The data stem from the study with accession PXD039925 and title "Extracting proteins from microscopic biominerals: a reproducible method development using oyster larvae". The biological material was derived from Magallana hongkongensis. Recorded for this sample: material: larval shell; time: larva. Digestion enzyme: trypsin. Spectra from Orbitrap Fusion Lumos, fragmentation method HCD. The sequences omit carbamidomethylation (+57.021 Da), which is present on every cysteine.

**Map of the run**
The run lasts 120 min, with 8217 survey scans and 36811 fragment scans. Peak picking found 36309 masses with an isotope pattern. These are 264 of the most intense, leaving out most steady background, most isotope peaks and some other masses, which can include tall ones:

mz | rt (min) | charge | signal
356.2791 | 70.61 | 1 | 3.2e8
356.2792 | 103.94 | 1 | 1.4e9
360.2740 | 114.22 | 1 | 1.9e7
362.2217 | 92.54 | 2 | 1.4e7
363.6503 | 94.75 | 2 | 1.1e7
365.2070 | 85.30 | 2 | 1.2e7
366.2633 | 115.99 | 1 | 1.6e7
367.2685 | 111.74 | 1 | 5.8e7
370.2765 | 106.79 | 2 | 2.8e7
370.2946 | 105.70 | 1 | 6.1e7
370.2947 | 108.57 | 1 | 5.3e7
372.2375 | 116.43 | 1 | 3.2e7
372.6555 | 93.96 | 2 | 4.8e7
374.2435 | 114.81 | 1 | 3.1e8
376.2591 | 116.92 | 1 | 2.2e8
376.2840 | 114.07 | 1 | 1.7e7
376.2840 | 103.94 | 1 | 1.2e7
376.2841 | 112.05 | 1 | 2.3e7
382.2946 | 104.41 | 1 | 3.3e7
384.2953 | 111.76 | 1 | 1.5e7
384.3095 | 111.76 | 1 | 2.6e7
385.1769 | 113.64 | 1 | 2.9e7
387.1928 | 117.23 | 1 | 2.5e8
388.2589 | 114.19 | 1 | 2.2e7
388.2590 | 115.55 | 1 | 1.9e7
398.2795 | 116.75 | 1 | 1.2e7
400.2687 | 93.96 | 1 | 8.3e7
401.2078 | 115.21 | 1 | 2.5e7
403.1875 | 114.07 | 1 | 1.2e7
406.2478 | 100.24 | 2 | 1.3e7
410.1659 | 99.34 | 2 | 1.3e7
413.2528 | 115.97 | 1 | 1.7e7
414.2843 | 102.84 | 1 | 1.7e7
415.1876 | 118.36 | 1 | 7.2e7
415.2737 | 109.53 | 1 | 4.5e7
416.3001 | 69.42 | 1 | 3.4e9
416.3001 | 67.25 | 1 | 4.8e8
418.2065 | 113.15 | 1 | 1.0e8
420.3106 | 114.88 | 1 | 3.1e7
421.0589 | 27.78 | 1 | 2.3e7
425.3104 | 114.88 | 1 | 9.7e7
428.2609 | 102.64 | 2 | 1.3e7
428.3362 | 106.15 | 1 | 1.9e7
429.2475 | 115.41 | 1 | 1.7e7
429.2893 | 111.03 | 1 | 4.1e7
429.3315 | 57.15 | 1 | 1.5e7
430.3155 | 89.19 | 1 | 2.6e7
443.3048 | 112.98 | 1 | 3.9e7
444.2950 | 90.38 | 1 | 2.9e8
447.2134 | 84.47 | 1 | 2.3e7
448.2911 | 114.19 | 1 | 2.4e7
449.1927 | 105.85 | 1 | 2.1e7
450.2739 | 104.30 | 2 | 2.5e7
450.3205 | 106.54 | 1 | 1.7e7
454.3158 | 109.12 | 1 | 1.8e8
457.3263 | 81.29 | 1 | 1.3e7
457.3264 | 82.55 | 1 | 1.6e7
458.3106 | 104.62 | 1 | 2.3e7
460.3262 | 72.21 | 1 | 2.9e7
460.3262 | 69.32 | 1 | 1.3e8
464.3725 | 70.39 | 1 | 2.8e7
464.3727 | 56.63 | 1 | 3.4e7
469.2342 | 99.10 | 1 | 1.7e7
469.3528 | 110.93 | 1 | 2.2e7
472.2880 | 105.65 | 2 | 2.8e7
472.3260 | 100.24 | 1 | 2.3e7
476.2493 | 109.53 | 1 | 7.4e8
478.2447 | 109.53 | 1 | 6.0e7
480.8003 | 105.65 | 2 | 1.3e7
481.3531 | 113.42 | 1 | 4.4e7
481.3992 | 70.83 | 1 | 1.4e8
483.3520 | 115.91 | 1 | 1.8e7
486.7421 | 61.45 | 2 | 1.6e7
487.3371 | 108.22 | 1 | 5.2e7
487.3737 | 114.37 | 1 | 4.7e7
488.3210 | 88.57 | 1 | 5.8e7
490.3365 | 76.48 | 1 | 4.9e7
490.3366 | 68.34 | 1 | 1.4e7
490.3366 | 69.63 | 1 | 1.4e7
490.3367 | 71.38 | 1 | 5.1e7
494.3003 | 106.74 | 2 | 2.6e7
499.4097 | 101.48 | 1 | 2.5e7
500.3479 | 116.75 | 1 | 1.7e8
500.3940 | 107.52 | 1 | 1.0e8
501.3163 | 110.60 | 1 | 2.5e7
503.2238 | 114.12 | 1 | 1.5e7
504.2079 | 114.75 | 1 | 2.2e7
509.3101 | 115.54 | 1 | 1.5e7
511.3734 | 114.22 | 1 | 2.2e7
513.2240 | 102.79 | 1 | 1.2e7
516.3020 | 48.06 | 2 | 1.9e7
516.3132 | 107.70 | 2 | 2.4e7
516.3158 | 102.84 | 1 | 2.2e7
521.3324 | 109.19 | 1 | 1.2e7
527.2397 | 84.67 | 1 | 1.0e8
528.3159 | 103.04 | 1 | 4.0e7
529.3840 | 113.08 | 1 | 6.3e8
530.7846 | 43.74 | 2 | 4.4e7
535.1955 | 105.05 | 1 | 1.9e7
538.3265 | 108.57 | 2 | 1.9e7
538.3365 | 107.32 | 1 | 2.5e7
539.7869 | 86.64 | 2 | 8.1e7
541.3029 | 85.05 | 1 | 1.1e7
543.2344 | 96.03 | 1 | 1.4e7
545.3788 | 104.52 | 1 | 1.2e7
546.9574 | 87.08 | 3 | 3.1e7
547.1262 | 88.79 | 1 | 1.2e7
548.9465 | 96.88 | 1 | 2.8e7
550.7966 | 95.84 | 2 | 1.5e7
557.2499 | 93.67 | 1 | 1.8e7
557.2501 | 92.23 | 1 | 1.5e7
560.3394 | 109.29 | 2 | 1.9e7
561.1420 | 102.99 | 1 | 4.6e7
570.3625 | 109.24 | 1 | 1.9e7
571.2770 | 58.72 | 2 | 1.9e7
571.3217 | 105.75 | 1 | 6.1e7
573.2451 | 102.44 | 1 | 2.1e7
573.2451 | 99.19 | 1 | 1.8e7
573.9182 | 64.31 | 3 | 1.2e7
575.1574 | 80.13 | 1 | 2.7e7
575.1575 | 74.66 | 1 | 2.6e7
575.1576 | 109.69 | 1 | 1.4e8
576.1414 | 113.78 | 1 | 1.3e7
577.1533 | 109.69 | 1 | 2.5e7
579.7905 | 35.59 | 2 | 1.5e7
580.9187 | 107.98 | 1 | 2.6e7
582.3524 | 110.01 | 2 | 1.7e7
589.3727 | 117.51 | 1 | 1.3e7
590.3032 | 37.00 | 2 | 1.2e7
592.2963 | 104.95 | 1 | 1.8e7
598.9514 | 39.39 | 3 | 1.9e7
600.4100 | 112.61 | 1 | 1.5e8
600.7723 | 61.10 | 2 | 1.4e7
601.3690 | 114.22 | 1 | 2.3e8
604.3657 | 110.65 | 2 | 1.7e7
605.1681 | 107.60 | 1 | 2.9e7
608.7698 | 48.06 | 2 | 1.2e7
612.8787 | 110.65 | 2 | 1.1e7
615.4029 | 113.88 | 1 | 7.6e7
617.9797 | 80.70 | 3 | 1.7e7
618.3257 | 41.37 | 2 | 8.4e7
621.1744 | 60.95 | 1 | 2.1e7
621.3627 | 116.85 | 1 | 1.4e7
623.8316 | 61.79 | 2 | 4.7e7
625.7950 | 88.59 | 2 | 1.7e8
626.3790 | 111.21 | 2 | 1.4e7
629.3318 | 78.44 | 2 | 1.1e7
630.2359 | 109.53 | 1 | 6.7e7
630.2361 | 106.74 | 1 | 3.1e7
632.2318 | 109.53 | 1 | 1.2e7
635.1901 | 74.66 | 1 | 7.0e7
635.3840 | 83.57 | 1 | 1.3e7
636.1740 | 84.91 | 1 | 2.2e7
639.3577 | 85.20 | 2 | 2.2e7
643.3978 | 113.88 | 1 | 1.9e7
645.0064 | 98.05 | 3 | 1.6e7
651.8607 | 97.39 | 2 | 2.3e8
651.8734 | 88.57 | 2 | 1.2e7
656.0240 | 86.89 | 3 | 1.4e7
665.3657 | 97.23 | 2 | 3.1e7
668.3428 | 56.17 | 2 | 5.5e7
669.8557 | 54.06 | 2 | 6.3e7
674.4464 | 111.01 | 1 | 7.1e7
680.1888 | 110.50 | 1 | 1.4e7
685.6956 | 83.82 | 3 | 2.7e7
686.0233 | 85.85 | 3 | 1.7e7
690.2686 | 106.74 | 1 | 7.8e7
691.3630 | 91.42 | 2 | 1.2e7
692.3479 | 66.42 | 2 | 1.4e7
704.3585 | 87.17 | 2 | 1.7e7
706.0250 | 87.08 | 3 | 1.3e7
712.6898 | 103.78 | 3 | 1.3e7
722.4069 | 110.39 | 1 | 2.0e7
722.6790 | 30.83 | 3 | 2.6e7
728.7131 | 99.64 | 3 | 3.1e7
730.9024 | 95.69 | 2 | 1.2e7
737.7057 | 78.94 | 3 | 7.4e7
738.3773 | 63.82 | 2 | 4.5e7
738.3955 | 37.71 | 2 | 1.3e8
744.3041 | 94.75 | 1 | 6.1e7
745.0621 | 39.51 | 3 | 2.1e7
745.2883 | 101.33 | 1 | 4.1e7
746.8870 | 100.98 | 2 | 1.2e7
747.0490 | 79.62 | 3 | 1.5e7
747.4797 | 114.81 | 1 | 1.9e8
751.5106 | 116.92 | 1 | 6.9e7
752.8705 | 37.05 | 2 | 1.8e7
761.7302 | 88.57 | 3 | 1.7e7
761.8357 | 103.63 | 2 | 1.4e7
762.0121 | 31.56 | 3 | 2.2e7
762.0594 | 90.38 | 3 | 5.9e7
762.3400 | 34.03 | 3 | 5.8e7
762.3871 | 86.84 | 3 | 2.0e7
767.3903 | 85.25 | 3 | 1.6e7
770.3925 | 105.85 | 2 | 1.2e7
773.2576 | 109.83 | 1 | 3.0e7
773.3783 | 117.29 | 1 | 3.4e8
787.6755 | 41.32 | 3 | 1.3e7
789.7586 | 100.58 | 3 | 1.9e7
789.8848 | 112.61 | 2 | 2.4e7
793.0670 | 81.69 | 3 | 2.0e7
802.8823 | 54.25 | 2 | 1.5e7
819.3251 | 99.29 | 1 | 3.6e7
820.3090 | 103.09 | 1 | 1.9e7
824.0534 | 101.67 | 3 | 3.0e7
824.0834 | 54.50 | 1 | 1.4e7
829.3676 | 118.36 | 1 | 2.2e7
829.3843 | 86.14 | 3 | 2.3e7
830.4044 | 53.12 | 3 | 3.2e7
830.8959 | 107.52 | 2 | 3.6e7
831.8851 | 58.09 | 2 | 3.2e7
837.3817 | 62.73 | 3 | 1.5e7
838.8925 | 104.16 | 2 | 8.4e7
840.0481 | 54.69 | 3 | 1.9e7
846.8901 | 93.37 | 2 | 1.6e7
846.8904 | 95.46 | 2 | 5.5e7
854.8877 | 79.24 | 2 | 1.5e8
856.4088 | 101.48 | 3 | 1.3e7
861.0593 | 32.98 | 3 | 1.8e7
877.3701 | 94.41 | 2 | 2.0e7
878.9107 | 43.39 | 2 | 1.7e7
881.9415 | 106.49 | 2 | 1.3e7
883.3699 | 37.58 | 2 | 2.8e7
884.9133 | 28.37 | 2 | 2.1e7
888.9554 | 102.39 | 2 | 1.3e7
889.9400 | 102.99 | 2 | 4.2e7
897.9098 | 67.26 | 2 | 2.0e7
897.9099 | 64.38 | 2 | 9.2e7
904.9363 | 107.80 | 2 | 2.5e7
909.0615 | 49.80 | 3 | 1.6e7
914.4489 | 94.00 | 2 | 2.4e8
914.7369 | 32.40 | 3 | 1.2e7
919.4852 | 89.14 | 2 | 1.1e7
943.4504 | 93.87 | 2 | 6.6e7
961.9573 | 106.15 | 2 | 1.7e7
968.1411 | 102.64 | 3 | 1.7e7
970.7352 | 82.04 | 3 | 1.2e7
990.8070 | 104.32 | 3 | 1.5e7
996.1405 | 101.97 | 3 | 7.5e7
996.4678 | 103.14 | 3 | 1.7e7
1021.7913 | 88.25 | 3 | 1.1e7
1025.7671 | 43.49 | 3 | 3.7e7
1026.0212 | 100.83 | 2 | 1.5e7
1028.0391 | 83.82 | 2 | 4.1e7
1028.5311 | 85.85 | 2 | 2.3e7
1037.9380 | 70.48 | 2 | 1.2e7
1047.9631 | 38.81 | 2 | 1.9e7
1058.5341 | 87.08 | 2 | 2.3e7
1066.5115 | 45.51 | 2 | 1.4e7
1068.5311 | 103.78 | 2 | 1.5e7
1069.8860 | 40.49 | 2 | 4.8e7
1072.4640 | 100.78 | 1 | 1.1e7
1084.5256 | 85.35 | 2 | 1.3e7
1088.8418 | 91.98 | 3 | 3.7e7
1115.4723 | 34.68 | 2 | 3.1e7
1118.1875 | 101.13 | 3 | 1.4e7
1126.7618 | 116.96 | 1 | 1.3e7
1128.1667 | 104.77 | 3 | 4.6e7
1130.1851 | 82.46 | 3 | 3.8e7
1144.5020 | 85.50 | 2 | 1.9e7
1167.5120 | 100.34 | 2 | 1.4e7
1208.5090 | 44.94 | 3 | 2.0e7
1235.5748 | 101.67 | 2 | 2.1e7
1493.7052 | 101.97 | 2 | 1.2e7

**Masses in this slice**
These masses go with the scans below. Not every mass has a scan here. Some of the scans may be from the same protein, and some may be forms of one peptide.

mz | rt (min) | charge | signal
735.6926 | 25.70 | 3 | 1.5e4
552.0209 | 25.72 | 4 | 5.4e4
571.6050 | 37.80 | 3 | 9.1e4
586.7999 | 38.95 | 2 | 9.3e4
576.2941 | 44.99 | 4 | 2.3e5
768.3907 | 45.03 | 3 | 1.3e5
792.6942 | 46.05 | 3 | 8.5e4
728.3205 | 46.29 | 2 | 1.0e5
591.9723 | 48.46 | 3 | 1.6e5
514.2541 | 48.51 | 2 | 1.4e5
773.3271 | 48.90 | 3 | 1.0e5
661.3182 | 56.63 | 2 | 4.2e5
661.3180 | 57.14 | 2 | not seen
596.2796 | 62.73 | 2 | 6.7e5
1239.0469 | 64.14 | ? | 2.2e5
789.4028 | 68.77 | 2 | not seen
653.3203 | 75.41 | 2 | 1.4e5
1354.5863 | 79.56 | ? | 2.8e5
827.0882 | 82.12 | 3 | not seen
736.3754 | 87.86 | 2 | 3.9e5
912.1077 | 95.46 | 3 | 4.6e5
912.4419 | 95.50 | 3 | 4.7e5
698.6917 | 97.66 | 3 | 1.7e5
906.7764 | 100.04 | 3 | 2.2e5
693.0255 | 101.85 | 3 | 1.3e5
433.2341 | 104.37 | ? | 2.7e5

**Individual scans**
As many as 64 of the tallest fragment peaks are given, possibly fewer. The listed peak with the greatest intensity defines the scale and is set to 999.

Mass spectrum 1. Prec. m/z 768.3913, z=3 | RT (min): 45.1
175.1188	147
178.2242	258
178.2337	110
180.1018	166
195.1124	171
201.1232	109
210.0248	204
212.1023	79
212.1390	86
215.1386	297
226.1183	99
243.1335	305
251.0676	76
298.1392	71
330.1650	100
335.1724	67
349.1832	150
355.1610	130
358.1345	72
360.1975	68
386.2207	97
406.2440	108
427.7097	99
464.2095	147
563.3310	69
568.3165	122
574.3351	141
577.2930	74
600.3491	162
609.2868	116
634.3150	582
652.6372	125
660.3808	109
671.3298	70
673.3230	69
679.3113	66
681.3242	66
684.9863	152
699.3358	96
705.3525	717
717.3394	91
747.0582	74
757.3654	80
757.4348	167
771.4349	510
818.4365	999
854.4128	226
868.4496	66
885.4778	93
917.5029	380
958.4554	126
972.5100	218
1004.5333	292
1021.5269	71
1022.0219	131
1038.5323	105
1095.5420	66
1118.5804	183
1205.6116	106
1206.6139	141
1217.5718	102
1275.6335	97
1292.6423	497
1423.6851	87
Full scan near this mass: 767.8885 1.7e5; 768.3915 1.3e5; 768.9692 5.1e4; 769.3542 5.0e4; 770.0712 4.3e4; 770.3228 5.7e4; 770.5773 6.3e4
Identified fragments: 175.1188 = y1, 771.4349 = y6, 386.2207 = y6++, 885.4778 = y7, 972.5100 = y8, 1021.5269 = y18++, 1217.5718 = b11, 609.2868 = b11++, 868.4496 = y7-NH3, 757.3654 = b14-H2O++, 1022.0219 = y18++ isotope
Matches: {"IM(+15.99)GDLKEEGLDLSNPEELKR picked at isotope +1": "fairly high"}
From: Uncharacterized protein (A0A8W8K553, Magallana gigas)

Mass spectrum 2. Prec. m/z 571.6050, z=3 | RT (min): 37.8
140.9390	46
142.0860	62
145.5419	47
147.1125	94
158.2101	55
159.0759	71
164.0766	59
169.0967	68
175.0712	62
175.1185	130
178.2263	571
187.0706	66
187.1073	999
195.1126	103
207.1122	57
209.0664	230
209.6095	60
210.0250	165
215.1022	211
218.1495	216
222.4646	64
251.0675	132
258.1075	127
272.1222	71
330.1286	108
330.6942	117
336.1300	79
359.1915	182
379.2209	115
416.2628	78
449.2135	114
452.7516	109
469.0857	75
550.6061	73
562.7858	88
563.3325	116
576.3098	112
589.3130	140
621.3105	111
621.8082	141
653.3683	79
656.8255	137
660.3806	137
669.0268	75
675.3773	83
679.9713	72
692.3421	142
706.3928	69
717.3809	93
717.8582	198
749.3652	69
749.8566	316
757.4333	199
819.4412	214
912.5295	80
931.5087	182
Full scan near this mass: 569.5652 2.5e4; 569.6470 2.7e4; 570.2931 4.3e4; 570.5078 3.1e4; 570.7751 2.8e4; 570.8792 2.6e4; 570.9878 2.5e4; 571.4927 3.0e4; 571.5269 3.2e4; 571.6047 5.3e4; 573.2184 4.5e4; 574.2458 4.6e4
Identified fragments: 147.1125 = y1, 218.1495 = y2, 589.3130 = y5, 931.5087 = y8, 621.3105 = y10++, 656.8255 = y11++, 692.3421 = y12++, 749.8566 = y13++, 215.1022 = b2, 330.1286 = b3, 717.8582 = y13-CH4SO++, 187.1073 = a2, 258.1075 = DAA internal, 621.8082 = y10++ isotope
Matches: {"DVDAAYM(+15.99)N(+0.98)KVELEAK": "fairly high"}
From: Keratin, type II cytoskeletal 5 (KRT5, P13647, Homo sapiens) (or a close relative), a common contaminant

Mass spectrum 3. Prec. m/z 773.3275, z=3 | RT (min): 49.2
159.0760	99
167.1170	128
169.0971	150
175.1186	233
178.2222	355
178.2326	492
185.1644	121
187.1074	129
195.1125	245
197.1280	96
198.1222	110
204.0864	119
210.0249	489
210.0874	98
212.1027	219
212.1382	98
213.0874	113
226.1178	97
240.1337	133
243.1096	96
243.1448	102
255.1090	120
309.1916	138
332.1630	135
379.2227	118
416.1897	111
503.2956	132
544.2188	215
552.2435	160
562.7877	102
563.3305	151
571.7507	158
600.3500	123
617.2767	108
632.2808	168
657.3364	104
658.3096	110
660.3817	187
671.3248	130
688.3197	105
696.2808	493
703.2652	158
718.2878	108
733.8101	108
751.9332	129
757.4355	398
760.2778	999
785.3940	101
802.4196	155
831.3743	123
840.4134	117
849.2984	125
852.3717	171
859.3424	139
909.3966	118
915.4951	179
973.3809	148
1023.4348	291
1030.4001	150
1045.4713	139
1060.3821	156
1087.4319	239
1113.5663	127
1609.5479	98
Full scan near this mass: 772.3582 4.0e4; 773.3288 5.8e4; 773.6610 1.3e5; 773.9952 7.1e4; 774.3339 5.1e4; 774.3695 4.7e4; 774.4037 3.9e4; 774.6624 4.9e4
Identified fragments: none
Matches: unassigned

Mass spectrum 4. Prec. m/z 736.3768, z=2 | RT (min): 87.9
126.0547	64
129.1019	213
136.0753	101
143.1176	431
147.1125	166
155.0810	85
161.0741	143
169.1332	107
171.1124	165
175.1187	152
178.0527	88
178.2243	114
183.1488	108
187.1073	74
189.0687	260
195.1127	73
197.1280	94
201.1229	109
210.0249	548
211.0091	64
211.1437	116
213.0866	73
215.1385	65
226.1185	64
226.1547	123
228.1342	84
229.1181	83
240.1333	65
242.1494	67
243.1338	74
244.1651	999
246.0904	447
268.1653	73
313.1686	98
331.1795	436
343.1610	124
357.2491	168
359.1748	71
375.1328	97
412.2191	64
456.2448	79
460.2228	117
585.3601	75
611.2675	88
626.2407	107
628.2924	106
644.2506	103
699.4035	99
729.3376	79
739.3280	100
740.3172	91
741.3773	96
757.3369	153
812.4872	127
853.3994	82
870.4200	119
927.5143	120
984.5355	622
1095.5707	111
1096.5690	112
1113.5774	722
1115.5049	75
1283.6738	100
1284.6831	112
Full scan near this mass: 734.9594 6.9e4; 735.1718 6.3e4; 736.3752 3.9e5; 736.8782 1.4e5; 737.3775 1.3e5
Identified fragments: 147.1125 = y1, 244.1651 = y2, 357.2491 = y3, 585.3601 = y5, 699.4035 = y6, 812.4872 = y7, 927.5143 = y8, 984.5355 = y9, 1113.5774 = y10, 1283.6738 = y12, 189.0687 = b2, 246.0904 = b3, 359.1748 = b4, 1115.5049 = b11, 129.1019 = y1-H2O, 226.1547 = y2-H2O, 1095.5707 = y10-H2O, 161.0741 = a2, 331.1795 = a4, 143.1176 = GI-CO internal, 171.1124 = GI internal, 183.1488 = IP-CO internal, 201.1229 = DL-CO internal, 211.1437 = IP internal, 215.1385 = IE-CO internal, 228.1342 = LN internal, 229.1181 = DL internal, 243.1338 = IE internal, 343.1610 = DLN internal, 456.2448 = LNDI internal, 1096.5690 = y10-H2O isotope, 1284.6831 = y12 isotope
Matches: {"GMGIEGDLNDIIPK": "high"}
From: Uncharacterized protein (A0A8W8K553, Magallana gigas)

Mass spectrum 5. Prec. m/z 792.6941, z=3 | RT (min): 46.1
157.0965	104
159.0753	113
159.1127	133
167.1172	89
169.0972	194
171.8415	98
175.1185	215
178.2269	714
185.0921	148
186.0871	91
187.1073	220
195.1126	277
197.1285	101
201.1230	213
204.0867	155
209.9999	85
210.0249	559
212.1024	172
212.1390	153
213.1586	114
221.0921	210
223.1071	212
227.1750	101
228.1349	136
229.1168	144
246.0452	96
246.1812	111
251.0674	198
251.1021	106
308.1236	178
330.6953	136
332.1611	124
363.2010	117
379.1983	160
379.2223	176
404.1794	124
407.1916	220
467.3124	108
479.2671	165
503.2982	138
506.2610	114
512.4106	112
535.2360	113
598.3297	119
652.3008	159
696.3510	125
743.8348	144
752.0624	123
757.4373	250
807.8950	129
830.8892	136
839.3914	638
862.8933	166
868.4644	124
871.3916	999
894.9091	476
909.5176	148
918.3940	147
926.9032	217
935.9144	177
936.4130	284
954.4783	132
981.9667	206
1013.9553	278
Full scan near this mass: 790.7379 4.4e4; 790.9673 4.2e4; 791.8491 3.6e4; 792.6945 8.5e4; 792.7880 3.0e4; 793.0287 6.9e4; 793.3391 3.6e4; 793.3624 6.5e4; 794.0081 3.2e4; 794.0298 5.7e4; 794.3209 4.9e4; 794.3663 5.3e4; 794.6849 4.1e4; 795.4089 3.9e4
Identified fragments: 246.1812 = y2, 909.5176 = y7, 871.3916 = y14++, 935.9144 = y15++, 1013.9553 = y17++, 187.1073 = b2, 407.1916 = b4, 506.2610 = b5, 839.3914 = y14-CH4SO++, 169.0972 = b2-H2O, 332.1611 = b3-H2O, 159.1127 = a2, 379.1983 = a4, 308.1236 = SYG internal, 936.4130 = y15++ isotope
Matches: {"VSYGVEPDM(+15.99)DNDEFKQM(+15.99)IVK": "fairly high"}
From: Uncharacterized protein (A0A8W8K553, Magallana gigas)

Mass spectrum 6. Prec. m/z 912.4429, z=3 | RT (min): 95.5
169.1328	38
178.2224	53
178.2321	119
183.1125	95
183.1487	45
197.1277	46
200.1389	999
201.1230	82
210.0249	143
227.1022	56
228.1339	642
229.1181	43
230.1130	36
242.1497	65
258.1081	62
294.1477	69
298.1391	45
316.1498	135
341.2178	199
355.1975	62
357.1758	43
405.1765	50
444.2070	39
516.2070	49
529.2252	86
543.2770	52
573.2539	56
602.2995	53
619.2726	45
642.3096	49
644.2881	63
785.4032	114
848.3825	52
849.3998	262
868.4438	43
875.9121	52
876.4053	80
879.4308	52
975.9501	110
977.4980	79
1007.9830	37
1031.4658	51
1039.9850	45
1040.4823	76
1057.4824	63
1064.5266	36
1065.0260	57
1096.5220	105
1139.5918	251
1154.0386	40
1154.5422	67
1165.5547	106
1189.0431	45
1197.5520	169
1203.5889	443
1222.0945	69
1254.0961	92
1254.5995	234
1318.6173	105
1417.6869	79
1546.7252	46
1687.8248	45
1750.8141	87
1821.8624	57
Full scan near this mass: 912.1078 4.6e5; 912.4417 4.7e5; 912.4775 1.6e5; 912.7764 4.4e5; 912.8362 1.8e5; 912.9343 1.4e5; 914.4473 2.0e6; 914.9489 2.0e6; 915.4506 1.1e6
Identified fragments: 294.1477 = y2, 849.3998 = y7, 977.4980 = y8, 1203.5889 = y10, 602.2995 = y10++, 1318.6173 = y11, 1417.6869 = y12, 1546.7252 = y13, 1750.8141 = y15, 875.9121 = y15++, 1821.8624 = y16, 975.9501 = y17++, 1039.9850 = y18++, 1096.5220 = y19++, 1154.0386 = y20++, 1197.5520 = y21++, 1254.0961 = y22++, 228.1339 = b2, 341.2178 = b3, 543.2770 = b5, 785.4032 = y7-CH4SO, 1139.5918 = y10-CH4SO, 1007.9830 = y18-CH4SO++, 1031.4658 = y18-NH3++, 1064.5266 = y19-CH4SO++, 1165.5547 = y21-CH4SO++, 1189.0431 = y21-NH3++, 1222.0945 = y22-CH4SO++, 200.1389 = a2, 183.1125 = IS-H2O internal, 201.1230 = IS internal, 227.1022 = PE internal, 229.1181 = DL internal, 230.1130 = QE-CO internal, 242.1497 = LQ internal, 258.1081 = QE internal, 298.1391 = ISD-H2O internal, 316.1498 = ISD internal, 355.1975 = PEK internal, 357.1758 = DLQ internal, 405.1765 = EAGF internal, 444.2070 = SDLQ internal, 1040.4823 = y18++ isotope, 1065.0260 = y19-CH4SO++ isotope, 1154.5422 = y20++ isotope, 1254.5995 = y22++ isotope
Matches: {"NIISDLQEAGFEVDPEKPEESLM(+15.99)K picked at isotope +1": "high"}
From: Uncharacterized protein (A0A8W8K553, Magallana gigas)

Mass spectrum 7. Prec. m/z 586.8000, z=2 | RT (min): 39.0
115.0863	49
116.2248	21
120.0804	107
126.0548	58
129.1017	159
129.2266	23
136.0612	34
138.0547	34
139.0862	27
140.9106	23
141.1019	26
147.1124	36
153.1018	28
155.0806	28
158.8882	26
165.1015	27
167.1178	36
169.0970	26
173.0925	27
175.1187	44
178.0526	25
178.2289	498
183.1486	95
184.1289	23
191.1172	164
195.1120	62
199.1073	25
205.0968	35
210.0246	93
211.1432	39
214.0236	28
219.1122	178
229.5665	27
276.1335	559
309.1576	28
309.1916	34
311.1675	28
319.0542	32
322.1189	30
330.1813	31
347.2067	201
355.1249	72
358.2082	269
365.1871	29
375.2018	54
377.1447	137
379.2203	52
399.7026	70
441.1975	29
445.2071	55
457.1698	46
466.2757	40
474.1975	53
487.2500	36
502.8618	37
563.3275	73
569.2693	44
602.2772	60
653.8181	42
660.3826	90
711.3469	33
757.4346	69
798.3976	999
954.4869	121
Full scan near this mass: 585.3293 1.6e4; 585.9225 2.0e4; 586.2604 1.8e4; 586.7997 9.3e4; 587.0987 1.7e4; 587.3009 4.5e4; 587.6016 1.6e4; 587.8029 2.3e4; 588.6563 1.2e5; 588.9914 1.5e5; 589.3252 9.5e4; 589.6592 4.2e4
Identified fragments: 147.1124 = y1, 358.2082 = y3, 487.2500 = y4, 602.2772 = y5, 798.3976 = y7, 399.7026 = y7++, 954.4869 = y9, 219.1122 = b2, 276.1335 = b3, 375.2018 = b4, 129.1017 = y1-H2O, 191.1172 = a2, 347.2067 = a4, 205.0968 = FG internal, 441.1975 = PVDE internal, 120.0804 = F immonium
Matches: {"AFGVPVDEPNK": "high"}
From: Uncharacterized protein (A0A8W8K553, Magallana gigas)

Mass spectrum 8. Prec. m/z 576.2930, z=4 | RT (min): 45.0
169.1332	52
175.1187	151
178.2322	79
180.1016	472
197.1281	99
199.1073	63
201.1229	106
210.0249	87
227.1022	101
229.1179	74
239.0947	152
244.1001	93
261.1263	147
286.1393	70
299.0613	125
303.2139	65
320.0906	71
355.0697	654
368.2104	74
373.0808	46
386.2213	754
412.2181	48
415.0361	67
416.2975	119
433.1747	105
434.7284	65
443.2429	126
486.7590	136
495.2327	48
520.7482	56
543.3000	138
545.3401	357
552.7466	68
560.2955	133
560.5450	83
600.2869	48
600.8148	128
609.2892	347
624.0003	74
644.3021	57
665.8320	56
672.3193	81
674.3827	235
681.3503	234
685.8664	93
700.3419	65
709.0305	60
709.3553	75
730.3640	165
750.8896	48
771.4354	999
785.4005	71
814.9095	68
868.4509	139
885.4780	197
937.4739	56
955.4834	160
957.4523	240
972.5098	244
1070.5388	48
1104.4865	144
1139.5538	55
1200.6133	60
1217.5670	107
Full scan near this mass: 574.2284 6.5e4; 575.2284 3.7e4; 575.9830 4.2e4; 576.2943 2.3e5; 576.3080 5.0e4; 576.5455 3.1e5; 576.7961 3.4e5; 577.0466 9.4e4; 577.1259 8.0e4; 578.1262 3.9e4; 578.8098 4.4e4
Identified fragments: 175.1187 = y1, 303.2139 = y2, 416.2975 = y3, 545.3401 = y4, 674.3827 = y5, 771.4354 = y6, 386.2213 = y6++, 885.4780 = y7, 443.2429 = y7++, 972.5098 = y8, 486.7590 = y8++, 543.3000 = y9++, 1200.6133 = y10, 600.8148 = y10++, 685.8664 = y12++, 624.0003 = y16+++, 681.3503 = y18+++, 730.3640 = y19+++, 261.1263 = b2, 433.1747 = b4, 495.2327 = b9++, 1217.5670 = b11, 609.2892 = b11++, 665.8320 = b12++, 868.4509 = y7-NH3, 434.7284 = y7-NH3++, 955.4834 = y8-NH3, 197.1281 = b2-CH4SO, 600.2869 = b11-H2O++, 700.3419 = b13-H2O++, 560.2955 = precursor-CH4SO++++, 199.1073 = PE-CO internal, 201.1229 = LS internal, 227.1022 = PE internal, 229.1179 = DL internal, 286.1393 = GDL internal, 320.0906 = M(+15.99)GD internal, 412.2181 = LSNP internal, 560.5450 = precursor-CH4SO++++ isotope
Matches: {"IM(+15.99)GDLKEEGLDLSNPEELKR": "high"}
From: Uncharacterized protein (A0A8W8K553, Magallana gigas)

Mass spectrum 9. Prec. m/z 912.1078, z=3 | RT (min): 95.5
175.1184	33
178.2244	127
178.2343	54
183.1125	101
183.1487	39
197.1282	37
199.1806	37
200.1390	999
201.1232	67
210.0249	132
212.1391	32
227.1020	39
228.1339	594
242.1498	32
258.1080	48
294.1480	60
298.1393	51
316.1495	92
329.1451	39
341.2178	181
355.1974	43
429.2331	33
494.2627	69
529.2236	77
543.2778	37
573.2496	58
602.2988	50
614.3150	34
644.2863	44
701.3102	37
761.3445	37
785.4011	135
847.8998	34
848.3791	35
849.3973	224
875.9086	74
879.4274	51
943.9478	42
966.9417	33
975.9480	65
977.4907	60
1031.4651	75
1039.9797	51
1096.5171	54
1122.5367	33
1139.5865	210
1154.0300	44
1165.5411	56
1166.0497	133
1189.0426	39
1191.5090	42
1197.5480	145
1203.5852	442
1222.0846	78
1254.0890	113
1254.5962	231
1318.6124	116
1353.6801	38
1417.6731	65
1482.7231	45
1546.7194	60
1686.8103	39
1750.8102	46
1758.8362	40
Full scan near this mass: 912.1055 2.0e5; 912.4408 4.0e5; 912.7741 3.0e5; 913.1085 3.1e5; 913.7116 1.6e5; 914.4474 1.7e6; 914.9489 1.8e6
Identified fragments: 294.1480 = y2, 494.2627 = y4, 849.3973 = y7, 977.4907 = y8, 1203.5852 = y10, 602.2988 = y10++, 1318.6124 = y11, 1417.6731 = y12, 1546.7194 = y13, 1750.8102 = y15, 875.9086 = y15++, 975.9480 = y17++, 1039.9797 = y18++, 1096.5171 = y19++, 1154.0300 = y20++, 1197.5480 = y21++, 1254.0890 = y22++, 228.1339 = b2, 341.2178 = b3, 543.2778 = b5, 785.4011 = y7-CH4SO, 1139.5865 = y10-CH4SO, 1353.6801 = y12-CH4SO, 1482.7231 = y13-CH4SO, 1686.8103 = y15-CH4SO, 943.9478 = y17-CH4SO++, 966.9417 = y17-H2O++, 1031.4651 = y18-NH3++, 1165.5411 = y21-CH4SO++, 1189.0426 = y21-NH3++, 1222.0846 = y22-CH4SO++, 200.1390 = a2, 183.1125 = IS-H2O internal, 201.1232 = IS internal, 227.1020 = PE internal, 242.1498 = LQ internal, 258.1080 = QE internal, 298.1393 = ISD-H2O internal, 316.1495 = ISD internal, 329.1451 = QEA internal, 355.1974 = PEK internal, 429.2331 = IISD internal, 1166.0497 = y21-CH4SO++ isotope, 1254.5962 = y22++ isotope
Matches: {"NIISDLQEAGFEVDPEKPEESLM(+15.99)K": "high"}
From: Uncharacterized protein (A0A8W8K553, Magallana gigas)

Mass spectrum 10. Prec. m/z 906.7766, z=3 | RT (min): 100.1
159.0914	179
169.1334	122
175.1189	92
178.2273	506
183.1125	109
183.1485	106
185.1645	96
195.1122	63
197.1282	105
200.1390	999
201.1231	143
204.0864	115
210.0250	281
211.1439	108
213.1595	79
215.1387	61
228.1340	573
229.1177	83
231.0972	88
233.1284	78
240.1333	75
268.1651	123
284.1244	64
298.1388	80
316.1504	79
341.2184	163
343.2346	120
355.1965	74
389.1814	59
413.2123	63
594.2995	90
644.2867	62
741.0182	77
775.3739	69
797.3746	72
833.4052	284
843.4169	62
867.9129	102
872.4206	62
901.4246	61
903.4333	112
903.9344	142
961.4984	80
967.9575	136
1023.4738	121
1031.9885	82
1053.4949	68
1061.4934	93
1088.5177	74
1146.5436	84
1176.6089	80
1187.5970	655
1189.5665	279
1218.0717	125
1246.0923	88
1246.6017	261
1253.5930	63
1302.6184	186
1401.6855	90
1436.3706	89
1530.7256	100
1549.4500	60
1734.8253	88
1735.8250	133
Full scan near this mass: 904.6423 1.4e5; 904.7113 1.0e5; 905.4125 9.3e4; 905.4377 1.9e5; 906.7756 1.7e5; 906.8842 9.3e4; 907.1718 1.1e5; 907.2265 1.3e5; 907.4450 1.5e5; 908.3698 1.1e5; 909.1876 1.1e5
Against scan 9, this peptide measures about 15.99 Da lighter. Shared peaks include scan 9's b2 and b3. Shifted by that mass, divided by the ion's charge: that scan's y7 to 833.4052, y8 to 961.4984, y10 to 1187.5970, y10++ to 594.2995, y11 to 1302.6184.
Identified fragments: 833.4052 = y7, 961.4984 = y8, 1187.5970 = y10, 594.2995 = y10++, 1302.6184 = y11, 1401.6855 = y12, 1530.7256 = y13, 1734.8253 = y15, 867.9129 = y15++, 903.4333 = y16++, 967.9575 = y17++, 1031.9885 = y18++, 1088.5177 = y19++, 1189.5665 = y21++, 1246.0923 = y22++, 228.1340 = b2, 341.2184 = b3, 1023.4738 = y18-NH3++, 200.1390 = a2, 183.1125 = IS-H2O internal, 201.1231 = IS internal, 229.1177 = DL internal, 298.1388 = ISD-H2O internal, 316.1504 = ISD internal, 355.1965 = PEK internal, 903.9344 = y16++ isotope, 1735.8250 = y15 isotope
Matches: {"NIISDLQEAGFEVDPEKPEESLMK": "high"}
From: Uncharacterized protein (A0A8W8K553, Magallana gigas)

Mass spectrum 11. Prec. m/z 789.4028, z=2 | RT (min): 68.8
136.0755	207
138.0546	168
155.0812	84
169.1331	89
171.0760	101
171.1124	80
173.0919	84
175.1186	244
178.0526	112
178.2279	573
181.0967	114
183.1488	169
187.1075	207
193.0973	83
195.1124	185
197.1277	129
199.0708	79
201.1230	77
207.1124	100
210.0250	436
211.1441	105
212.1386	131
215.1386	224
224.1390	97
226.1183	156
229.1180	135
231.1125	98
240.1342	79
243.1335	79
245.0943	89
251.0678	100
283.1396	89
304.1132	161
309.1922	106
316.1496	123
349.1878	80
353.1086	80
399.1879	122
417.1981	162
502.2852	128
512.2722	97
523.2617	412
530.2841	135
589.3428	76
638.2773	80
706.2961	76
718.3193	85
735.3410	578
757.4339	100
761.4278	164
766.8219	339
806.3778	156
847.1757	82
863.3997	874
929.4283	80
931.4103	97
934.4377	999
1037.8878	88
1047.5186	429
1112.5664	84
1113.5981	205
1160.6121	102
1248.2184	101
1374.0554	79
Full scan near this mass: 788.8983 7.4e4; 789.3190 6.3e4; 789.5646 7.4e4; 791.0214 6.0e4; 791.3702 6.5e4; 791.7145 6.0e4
Identified fragments: 175.1186 = y1, 523.2617 = y4, 735.3410 = y6, 806.3778 = y7, 863.3997 = y8, 934.4377 = y9, 1047.5186 = y10, 1160.6121 = y11, 215.1386 = b2, 417.1981 = b4, 530.2841 = b5, 718.3193 = y6-NH3, 197.1277 = b2-H2O, 399.1879 = b4-H2O, 512.2722 = b5-H2O, 502.2852 = a5, 201.1230 = DL-CO internal, 226.1183 = GAP internal, 229.1180 = DL internal, 304.1132 = TSD internal, 316.1496 = SDL internal
Matches: {"LTSDLLAGAPDFNSR picked at isotope +1": "high"}
From: Uncharacterized protein (A0A8W8P110, Magallana gigas)

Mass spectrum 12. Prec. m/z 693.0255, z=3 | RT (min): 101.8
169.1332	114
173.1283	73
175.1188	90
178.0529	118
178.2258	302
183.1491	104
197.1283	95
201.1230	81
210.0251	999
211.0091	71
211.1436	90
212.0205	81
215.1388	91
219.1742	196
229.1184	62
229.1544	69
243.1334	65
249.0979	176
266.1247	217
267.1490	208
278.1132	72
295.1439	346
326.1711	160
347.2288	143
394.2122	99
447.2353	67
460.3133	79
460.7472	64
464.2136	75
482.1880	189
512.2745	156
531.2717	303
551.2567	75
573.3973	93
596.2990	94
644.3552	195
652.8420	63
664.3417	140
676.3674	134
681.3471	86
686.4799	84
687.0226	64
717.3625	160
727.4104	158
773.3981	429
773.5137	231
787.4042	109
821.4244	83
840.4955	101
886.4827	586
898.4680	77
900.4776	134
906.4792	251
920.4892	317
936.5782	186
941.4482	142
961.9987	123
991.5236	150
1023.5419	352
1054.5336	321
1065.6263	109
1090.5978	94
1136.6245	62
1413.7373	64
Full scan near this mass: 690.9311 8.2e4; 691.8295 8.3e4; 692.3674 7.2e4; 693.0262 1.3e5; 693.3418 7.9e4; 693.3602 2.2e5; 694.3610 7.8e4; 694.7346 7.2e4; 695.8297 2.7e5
Identified fragments: 175.1188 = y1, 531.2717 = y5, 644.3552 = y6, 773.3981 = y7, 886.4827 = y8, 1023.5419 = y9, 512.2745 = y9++, 1136.6245 = y10, 1413.7373 = y12, 821.4244 = y14++, 906.4792 = y16++, 266.1247 = b2, 551.2567 = b5, 664.3417 = b6, 941.4482 = b8, 1054.5336 = b9, 596.2990 = b10++, 652.8420 = b11++, 717.3625 = b12++, 961.9987 = y17-NH3++, 249.0979 = b2-NH3, 687.0226 = precursor-H2O+++, 183.1491 = IP-CO internal, 201.1230 = ID-CO internal, 211.1436 = IP internal, 215.1388 = LE-CO internal, 229.1184 = ID internal, 243.1334 = LE internal, 278.1132 = YN internal
Matches: {"HQGIDIYNLHLEIPAGMR": "high"}
From: Chitin-binding type-4 domain-containing protein (A0A8W8N677, Magallana gigas)

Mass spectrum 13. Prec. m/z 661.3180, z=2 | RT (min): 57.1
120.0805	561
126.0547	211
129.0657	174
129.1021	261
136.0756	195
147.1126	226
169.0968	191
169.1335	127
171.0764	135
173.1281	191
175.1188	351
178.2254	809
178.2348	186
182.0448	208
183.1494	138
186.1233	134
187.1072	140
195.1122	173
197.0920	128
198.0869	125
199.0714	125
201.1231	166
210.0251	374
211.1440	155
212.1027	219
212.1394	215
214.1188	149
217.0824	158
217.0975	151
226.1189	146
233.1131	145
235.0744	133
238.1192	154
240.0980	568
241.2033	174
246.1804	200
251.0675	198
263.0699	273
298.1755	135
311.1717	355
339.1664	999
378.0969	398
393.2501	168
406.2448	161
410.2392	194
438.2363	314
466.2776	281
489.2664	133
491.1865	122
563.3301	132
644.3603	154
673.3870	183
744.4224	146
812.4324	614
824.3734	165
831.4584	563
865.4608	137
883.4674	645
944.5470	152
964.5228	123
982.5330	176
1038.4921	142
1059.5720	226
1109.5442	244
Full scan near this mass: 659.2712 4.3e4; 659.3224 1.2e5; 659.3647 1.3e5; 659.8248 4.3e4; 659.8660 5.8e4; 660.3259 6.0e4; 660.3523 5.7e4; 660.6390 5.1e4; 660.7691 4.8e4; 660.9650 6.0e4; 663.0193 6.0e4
Identified fragments: 147.1126 = y1, 246.1804 = y2, 489.2664 = y4, 673.3870 = y6, 744.4224 = y7, 831.4584 = y8, 944.5470 = y9, 1059.5720 = y10, 263.0699 = b2, 378.0969 = b3, 491.1865 = b4, 129.1021 = y1-H2O, 199.0714 = b2-CH4SO, 235.0744 = a2
Matches: {"DM(+15.99)DLSALADQVK": "high"}
From: Uncharacterized protein (A0A8W8K553, Magallana gigas)

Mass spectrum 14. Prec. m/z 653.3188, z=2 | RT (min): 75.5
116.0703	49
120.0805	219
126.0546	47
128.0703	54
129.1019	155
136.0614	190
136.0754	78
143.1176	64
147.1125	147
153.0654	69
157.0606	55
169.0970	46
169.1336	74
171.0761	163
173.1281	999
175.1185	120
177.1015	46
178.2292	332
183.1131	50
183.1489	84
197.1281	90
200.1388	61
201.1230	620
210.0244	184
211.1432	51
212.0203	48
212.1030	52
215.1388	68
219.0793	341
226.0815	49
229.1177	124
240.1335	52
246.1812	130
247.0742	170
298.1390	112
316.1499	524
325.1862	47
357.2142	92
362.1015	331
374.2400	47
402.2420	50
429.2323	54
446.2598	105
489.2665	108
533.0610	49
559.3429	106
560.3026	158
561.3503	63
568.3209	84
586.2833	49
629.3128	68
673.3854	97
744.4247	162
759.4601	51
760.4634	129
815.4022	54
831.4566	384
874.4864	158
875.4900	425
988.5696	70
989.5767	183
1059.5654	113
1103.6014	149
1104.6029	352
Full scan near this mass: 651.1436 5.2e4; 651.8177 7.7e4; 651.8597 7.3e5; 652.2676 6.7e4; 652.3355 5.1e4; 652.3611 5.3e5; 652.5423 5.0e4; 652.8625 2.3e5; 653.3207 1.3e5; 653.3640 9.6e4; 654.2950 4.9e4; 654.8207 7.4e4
Relative to scan 13, this peptide measures about 16.00 Da lighter. The peaks in common include that scan's y1, y2, y4, y6, y7, y8 and y10. Shifted by that mass: that scan's b2 to 247.0742, b3 to 362.1015.
Identified fragments: 147.1125 = y1, 246.1812 = y2, 374.2400 = y3, 489.2665 = y4, 560.3026 = y5, 673.3854 = y6, 744.4247 = y7, 831.4566 = y8, 1059.5654 = y10, 247.0742 = b2, 362.1015 = b3, 129.1019 = y1-H2O, 357.2142 = y3-NH3, 219.0793 = a2
Matches: {"DMDLSALADQVK": "high"}
From: Uncharacterized protein (A0A8W8K553, Magallana gigas)
Likely also present: SLDLDSIIAEVK/2 at m/z 651.86, with 201.1230 = b2, 316.1499 = b3, 429.2323 = b4, 446.2598 = y4, 559.3429 = y5, 759.4601 = y7, 874.4864 = y8

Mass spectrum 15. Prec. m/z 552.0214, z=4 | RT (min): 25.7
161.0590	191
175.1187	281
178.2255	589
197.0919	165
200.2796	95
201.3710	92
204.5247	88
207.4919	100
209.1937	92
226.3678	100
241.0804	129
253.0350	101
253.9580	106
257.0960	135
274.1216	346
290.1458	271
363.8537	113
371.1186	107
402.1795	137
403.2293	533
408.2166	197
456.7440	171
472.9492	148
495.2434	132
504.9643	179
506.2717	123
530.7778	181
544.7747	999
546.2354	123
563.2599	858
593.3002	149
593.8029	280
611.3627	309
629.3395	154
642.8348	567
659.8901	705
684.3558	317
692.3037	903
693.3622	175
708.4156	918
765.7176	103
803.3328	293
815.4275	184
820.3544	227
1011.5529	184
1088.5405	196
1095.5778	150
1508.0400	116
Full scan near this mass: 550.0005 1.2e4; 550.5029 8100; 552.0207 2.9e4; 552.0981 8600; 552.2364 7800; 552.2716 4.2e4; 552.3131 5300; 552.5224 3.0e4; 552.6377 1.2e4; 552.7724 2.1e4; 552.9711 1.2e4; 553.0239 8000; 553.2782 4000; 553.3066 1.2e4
Identified fragments: 175.1187 = y1, 290.1458 = y2, 403.2293 = y3, 563.2599 = y4, 692.3037 = y5, 820.3544 = y6, 274.1216 = b2, 495.2434 = b8++, 1088.5405 = b9, 544.7747 = b9++, 593.3002 = b10++, 642.8348 = b11++, 693.3622 = b12++, 546.2354 = y4-NH3, 803.3328 = y6-NH3, 684.3558 = b12-H2O++
Matches: {"ICPHNRPNVPVTQECLDR": "high"}
From: Chitin-binding type-4 domain-containing protein (A0A8W8N677, Magallana gigas)

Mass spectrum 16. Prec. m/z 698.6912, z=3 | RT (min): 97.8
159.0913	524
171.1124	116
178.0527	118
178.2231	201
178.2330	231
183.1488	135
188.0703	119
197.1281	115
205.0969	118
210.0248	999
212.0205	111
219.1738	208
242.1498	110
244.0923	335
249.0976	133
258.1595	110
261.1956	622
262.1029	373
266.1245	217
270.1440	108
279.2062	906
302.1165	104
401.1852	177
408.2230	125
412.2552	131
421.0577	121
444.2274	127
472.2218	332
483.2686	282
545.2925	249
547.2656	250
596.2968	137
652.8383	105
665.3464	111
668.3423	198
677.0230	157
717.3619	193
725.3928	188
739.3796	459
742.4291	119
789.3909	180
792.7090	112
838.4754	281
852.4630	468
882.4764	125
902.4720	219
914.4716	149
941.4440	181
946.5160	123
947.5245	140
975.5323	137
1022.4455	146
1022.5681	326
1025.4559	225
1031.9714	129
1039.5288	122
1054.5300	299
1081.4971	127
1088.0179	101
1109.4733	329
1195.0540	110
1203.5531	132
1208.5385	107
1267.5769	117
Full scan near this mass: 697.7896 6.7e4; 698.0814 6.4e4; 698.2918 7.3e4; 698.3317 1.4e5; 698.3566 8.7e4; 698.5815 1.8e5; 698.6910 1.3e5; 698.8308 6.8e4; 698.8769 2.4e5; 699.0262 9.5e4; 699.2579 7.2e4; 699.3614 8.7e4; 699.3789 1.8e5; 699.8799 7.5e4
Identified fragments: 547.2656 = y5, 789.3909 = y7, 902.4720 = y8, 1039.5288 = y9, 914.4716 = y16++, 266.1245 = b2, 941.4440 = b8, 1054.5300 = b9, 596.2968 = b10++, 652.8383 = b11++, 717.3619 = b12++, 483.2686 = y5-CH4SO, 725.3928 = y7-CH4SO, 838.4754 = y8-CH4SO, 975.5323 = y9-CH4SO, 882.4764 = y16-CH4SO++, 249.0976 = b2-NH3, 677.0230 = precursor-CH4SO+++
Matches: {"HQGIDIYNLHLEIPAGM(+15.99)R picked at isotope +1": "fairly high"}
From: Chitin-binding type-4 domain-containing protein (A0A8W8N677, Magallana gigas)

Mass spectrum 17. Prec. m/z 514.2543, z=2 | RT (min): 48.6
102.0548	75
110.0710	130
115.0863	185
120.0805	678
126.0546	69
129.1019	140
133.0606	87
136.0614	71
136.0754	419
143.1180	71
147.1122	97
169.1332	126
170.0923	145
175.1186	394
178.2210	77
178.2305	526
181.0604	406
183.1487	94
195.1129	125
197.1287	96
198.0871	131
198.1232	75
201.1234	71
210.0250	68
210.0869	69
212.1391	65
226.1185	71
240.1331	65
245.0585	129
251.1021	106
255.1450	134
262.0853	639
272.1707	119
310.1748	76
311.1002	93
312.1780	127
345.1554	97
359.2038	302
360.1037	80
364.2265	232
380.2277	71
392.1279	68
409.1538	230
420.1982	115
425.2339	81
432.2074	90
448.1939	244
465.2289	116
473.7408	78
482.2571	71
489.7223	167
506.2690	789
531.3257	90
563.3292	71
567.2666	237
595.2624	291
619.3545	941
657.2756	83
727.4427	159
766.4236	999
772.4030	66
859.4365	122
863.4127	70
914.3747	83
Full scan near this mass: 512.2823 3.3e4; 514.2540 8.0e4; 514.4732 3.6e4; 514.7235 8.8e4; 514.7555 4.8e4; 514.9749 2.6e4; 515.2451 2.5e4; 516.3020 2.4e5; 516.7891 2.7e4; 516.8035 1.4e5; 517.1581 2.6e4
Identified fragments: 175.1186 = y1, 272.1707 = y2, 359.2038 = y3, 506.2690 = y4, 619.3545 = y5, 766.4236 = y6, 262.0853 = b2, 409.1538 = b3, 255.1450 = y2-NH3, 198.0871 = b2-CH4SO, 245.0585 = b2-NH3, 345.1554 = b3-CH4SO, 392.1279 = b3-NH3, 482.2571 = precursor-CH4SO++, 120.0805 = F immonium
Matches: {"NM(+15.99)FLFSPR": "high"}
From: Chitin-binding type-4 domain-containing protein (A0A8W8N677, Magallana gigas)

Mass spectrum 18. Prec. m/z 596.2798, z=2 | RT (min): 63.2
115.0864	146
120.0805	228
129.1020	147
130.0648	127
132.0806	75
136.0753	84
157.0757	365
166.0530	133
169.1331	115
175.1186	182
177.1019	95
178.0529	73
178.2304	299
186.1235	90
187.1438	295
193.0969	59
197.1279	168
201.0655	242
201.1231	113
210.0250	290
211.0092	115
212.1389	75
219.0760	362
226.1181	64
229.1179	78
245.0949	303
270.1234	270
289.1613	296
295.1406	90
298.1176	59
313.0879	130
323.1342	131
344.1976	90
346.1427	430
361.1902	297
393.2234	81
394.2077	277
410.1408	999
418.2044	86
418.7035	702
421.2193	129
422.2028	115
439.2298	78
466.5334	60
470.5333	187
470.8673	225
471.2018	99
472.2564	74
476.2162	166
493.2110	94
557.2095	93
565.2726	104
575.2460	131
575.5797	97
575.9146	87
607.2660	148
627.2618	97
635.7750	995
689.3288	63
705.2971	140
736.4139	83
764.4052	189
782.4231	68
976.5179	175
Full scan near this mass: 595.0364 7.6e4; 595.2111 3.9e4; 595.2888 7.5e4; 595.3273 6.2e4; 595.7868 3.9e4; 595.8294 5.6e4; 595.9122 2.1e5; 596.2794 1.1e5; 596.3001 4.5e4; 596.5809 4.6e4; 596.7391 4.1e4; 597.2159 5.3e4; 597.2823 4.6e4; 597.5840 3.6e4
Identified fragments: 166.0530 = y1, 313.0879 = y2, 410.1408 = y3, 557.2095 = y4, 226.1181 = b2, 439.2298 = b5, 782.4231 = b8, 346.1427 = y3-CH4SO, 493.2110 = y4-CH4SO, 689.3288 = y6-CH4SO, 323.1342 = b4-NH3, 421.2193 = b5-H2O, 422.2028 = b5-NH3, 764.4052 = b8-H2O, 120.0805 = F immonium
Matches: {"QPGGVPVFPM(+15.99)M(+15.99)": "fairly high"}
From: Uncharacterized protein (A0A8W8NKP3, Magallana gigas)

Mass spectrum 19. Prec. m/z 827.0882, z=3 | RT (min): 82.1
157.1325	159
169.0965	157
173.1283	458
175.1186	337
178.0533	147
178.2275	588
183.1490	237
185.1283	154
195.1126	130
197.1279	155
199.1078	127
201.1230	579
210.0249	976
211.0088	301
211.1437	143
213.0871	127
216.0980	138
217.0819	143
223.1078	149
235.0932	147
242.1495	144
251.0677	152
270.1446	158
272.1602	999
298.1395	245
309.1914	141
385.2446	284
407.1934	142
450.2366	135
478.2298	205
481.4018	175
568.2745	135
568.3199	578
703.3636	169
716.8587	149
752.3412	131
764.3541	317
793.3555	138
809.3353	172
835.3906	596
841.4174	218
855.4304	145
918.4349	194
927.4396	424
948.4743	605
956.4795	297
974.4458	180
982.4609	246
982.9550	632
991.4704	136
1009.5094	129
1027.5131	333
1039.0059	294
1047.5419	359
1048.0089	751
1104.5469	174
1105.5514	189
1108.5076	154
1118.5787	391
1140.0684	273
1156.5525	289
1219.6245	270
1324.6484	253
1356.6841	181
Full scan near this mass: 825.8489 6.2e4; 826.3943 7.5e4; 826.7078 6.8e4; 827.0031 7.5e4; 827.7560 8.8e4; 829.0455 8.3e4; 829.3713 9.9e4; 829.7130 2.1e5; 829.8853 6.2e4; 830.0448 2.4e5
Identified fragments: 175.1186 = y1, 764.3541 = y6, 835.3906 = y7, 948.4743 = y8, 1047.5419 = y9, 1118.5787 = y10, 1219.6245 = y11, 1356.6841 = y12, 841.4174 = y15++, 927.4396 = y17++, 991.4704 = y18++, 1048.0089 = y19++, 1104.5469 = y20++, 1140.0684 = y21++, 201.1230 = b2, 272.1602 = b3, 385.2446 = b4, 716.8587 = b14++, 918.4349 = y17-H2O++, 982.4609 = y18-H2O++, 982.9550 = y18-NH3++, 1039.0059 = y19-H2O++, 1105.5514 = b11-H2O, 173.1283 = a2, 157.1325 = LA-CO internal, 185.1283 = LA internal, 242.1495 = LQ internal
Matches: {"SLAILQGDHTSHTAVIACCVIGR": "high"}
From: Extracellular superoxide dismutase [Cu-Zn] (CGI_10004092, K1PY89, Magallana gigas)

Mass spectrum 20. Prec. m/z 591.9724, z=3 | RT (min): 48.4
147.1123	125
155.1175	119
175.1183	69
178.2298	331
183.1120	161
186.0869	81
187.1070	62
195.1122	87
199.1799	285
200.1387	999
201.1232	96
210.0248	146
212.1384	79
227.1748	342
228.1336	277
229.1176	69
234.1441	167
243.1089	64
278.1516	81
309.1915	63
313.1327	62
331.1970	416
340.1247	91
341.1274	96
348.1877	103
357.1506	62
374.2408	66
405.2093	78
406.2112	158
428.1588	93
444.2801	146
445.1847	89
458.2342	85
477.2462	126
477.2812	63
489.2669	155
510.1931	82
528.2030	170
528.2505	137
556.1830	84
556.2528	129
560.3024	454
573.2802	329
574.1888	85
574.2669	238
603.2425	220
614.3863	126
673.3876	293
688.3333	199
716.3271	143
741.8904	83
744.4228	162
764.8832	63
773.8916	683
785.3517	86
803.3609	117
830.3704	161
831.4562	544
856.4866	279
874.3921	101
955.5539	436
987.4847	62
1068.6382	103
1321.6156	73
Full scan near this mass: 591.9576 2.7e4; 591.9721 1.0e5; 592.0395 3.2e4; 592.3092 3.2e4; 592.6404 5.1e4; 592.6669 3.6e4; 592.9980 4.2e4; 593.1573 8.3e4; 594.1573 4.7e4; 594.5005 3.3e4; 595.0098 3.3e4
Relative to scan 13, the neutral mass is about 452.27 Da heavier. Recurring here: scan 13's y1, y4, y6, y7 and y8. Shifted by that mass: that scan's b3 to 830.3704 (b7 here).
Identified fragments: 147.1123 = y1, 374.2408 = y3, 489.2669 = y4, 560.3024 = y5, 673.3876 = y6, 744.4228 = y7, 831.4562 = y8, 1321.6156 = y12, 773.8916 = y14++, 228.1336 = b2, 830.3704 = b7, 741.8904 = y14-CH4SO++, 200.1387 = a2, 603.2425 = PKDM(+15.99)D internal, 716.3271 = PKDM(+15.99)DL internal
Matches: {"NLPKDM(+15.99)DLSALADQVK": "high"}
From: Uncharacterized protein (A0A8W8K553, Magallana gigas)
Likely also present: ILVNQGILPSK/2 at m/z 591.36, with 227.1748 = b2, 234.1441 = y2, 331.1970 = y3, 444.2801 = y4, 614.3863 = y6, 856.4866 = y8, 955.5539 = y9, 1068.6382 = y10

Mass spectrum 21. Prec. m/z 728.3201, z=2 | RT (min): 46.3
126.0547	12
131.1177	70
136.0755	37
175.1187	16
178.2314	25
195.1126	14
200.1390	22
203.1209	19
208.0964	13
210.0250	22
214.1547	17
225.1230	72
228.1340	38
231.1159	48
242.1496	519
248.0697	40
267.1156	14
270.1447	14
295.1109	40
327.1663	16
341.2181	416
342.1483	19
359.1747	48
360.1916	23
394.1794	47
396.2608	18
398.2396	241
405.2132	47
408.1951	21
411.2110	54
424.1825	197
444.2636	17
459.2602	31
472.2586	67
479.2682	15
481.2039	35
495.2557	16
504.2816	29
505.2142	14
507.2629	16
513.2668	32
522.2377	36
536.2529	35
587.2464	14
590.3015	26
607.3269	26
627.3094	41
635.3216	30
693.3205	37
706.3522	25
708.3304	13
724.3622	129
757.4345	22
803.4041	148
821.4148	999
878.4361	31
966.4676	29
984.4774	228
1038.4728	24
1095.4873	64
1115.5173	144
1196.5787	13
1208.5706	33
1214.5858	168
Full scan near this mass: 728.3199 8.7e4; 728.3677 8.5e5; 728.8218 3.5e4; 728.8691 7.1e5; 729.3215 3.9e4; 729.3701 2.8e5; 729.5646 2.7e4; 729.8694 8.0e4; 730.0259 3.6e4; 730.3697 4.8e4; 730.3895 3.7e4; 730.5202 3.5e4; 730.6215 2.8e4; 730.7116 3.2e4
Identified fragments: 175.1187 = y1, 708.3304 = y5, 821.4148 = y6, 411.2110 = y6++, 878.4361 = y7, 1038.4728 = y8, 1095.4873 = y9, 1208.5706 = y10, 248.0697 = b2, 803.4041 = y6-H2O
Matches: {"SCLGCGLQEEFR": "high"}
From: Chitin-binding type-4 domain-containing protein (A0A8W8N677, Magallana gigas)

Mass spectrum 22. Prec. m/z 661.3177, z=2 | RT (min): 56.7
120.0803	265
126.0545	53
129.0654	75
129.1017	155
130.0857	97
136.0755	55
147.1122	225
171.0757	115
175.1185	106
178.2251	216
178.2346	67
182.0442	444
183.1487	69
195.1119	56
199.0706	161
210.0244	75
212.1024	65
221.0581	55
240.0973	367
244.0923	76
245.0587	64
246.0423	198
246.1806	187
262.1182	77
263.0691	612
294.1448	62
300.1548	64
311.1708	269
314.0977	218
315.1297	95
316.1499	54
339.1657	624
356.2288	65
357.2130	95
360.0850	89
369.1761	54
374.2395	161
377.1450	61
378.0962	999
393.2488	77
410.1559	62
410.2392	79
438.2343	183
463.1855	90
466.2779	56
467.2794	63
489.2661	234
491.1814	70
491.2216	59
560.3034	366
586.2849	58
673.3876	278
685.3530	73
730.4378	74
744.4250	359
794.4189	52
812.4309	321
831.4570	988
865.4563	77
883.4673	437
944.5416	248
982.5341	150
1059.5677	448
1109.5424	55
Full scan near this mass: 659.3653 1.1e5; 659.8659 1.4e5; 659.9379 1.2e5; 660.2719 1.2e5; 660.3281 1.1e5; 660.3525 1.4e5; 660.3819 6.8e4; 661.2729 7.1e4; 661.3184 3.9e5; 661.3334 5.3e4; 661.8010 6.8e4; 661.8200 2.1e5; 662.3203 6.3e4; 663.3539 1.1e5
The same precursor as scan 13 and at about the same time. Shared peaks include that scan's y1, y2, y4, y6, y7, y8, y9 and y10.
Identified fragments: 147.1122 = y1, 246.1806 = y2, 374.2395 = y3, 489.2661 = y4, 560.3034 = y5, 673.3876 = y6, 744.4250 = y7, 831.4570 = y8, 944.5416 = y9, 1059.5677 = y10, 263.0691 = b2, 378.0962 = b3, 491.1814 = b4, 129.1017 = y1-H2O, 130.0857 = y1-NH3, 356.2288 = y3-H2O, 357.2130 = y3-NH3, 199.0706 = b2-CH4SO, 245.0587 = b2-H2O, 314.0977 = b3-CH4SO, 360.0850 = b3-H2O, 463.1855 = a4, 244.0923 = DQ internal, 300.1548 = LAD internal, 315.1297 = ADQ internal, 316.1499 = DLS internal
Matches: {"DM(+15.99)DLSALADQVK": "high"}
From: Uncharacterized protein (A0A8W8K553, Magallana gigas)

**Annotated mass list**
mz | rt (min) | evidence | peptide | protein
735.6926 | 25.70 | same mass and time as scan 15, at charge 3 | ICPHNRPNVPVTQECLDR | Chitin-binding type-4 domain-containing protein (A0A8W8N677)
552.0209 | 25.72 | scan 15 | ICPHNRPNVPVTQECLDR | Chitin-binding type-4 domain-containing protein (A0A8W8N677)
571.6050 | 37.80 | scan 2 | DVDAAYM(+15.99)N(+0.98)KVELEAK | KRT5 of Homo sapiens (or a close relative), a contaminant
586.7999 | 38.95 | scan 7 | AFGVPVDEPNK | Uncharacterized protein (A0A8W8K553)
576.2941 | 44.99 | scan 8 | IM(+15.99)GDLKEEGLDLSNPEELKR | Uncharacterized protein (A0A8W8K553)
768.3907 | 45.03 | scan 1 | IM(+15.99)GDLKEEGLDLSNPEELKR picked at isotope +1 | Uncharacterized protein (A0A8W8K553)
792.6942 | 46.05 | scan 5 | VSYGVEPDM(+15.99)DNDEFKQM(+15.99)IVK | Uncharacterized protein (A0A8W8K553)
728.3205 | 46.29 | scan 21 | SCLGCGLQEEFR | Chitin-binding type-4 domain-containing protein (A0A8W8N677)
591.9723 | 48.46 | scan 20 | NLPKDM(+15.99)DLSALADQVK | Uncharacterized protein (A0A8W8K553)
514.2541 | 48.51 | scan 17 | NM(+15.99)FLFSPR | Chitin-binding type-4 domain-containing protein (A0A8W8N677)
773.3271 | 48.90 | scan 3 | not assigned | -
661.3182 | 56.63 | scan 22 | DM(+15.99)DLSALADQVK | Uncharacterized protein (A0A8W8K553)
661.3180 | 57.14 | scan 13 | DM(+15.99)DLSALADQVK | Uncharacterized protein (A0A8W8K553)
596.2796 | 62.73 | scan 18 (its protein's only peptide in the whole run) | QPGGVPVFPM(+15.99)M(+15.99) | Uncharacterized protein (A0A8W8NKP3) (rests on one peptide)
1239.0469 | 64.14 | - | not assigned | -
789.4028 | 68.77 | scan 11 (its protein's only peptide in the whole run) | LTSDLLAGAPDFNSR picked at isotope +1 | Uncharacterized protein (A0A8W8P110) (rests on one peptide)
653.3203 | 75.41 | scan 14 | DMDLSALADQVK | Uncharacterized protein (A0A8W8K553)
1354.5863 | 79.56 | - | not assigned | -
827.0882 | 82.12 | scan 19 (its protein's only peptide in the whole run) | SLAILQGDHTSHTAVIACCVIGR | Extracellular superoxide dismutase [Cu-Zn] (K1PY89) (rests on one peptide)
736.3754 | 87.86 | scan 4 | GMGIEGDLNDIIPK | Uncharacterized protein (A0A8W8K553)
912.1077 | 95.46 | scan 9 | NIISDLQEAGFEVDPEKPEESLM(+15.99)K | Uncharacterized protein (A0A8W8K553)
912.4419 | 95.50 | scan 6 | NIISDLQEAGFEVDPEKPEESLM(+15.99)K picked at isotope +1 | Uncharacterized protein (A0A8W8K553)
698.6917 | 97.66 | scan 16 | HQGIDIYNLHLEIPAGM(+15.99)R picked at isotope +1 | Chitin-binding type-4 domain-containing protein (A0A8W8N677)
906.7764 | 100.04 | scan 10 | NIISDLQEAGFEVDPEKPEESLMK | Uncharacterized protein (A0A8W8K553)
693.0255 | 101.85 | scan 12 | HQGIDIYNLHLEIPAGMR | Chitin-binding type-4 domain-containing protein (A0A8W8N677)
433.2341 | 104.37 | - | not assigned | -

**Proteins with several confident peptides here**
- Scans 1, 4, 5, 6, 7, 8, 9, 10, 13, 14, 20 and 22: 7 peptides of Uncharacterized protein (A0A8W8K553, Magallana gigas). These scans cover residues 99-114, 130-143, 176-195, 203-246 and 281-291 of its 420 residues.
- Scans 12, 15, 16, 17 and 21: 4 peptides of Chitin-binding type-4 domain-containing protein (A0A8W8N677, Magallana gigas). These scans cover residues 175-192, 214-231, 255-266 and 544-551 of its 838 residues.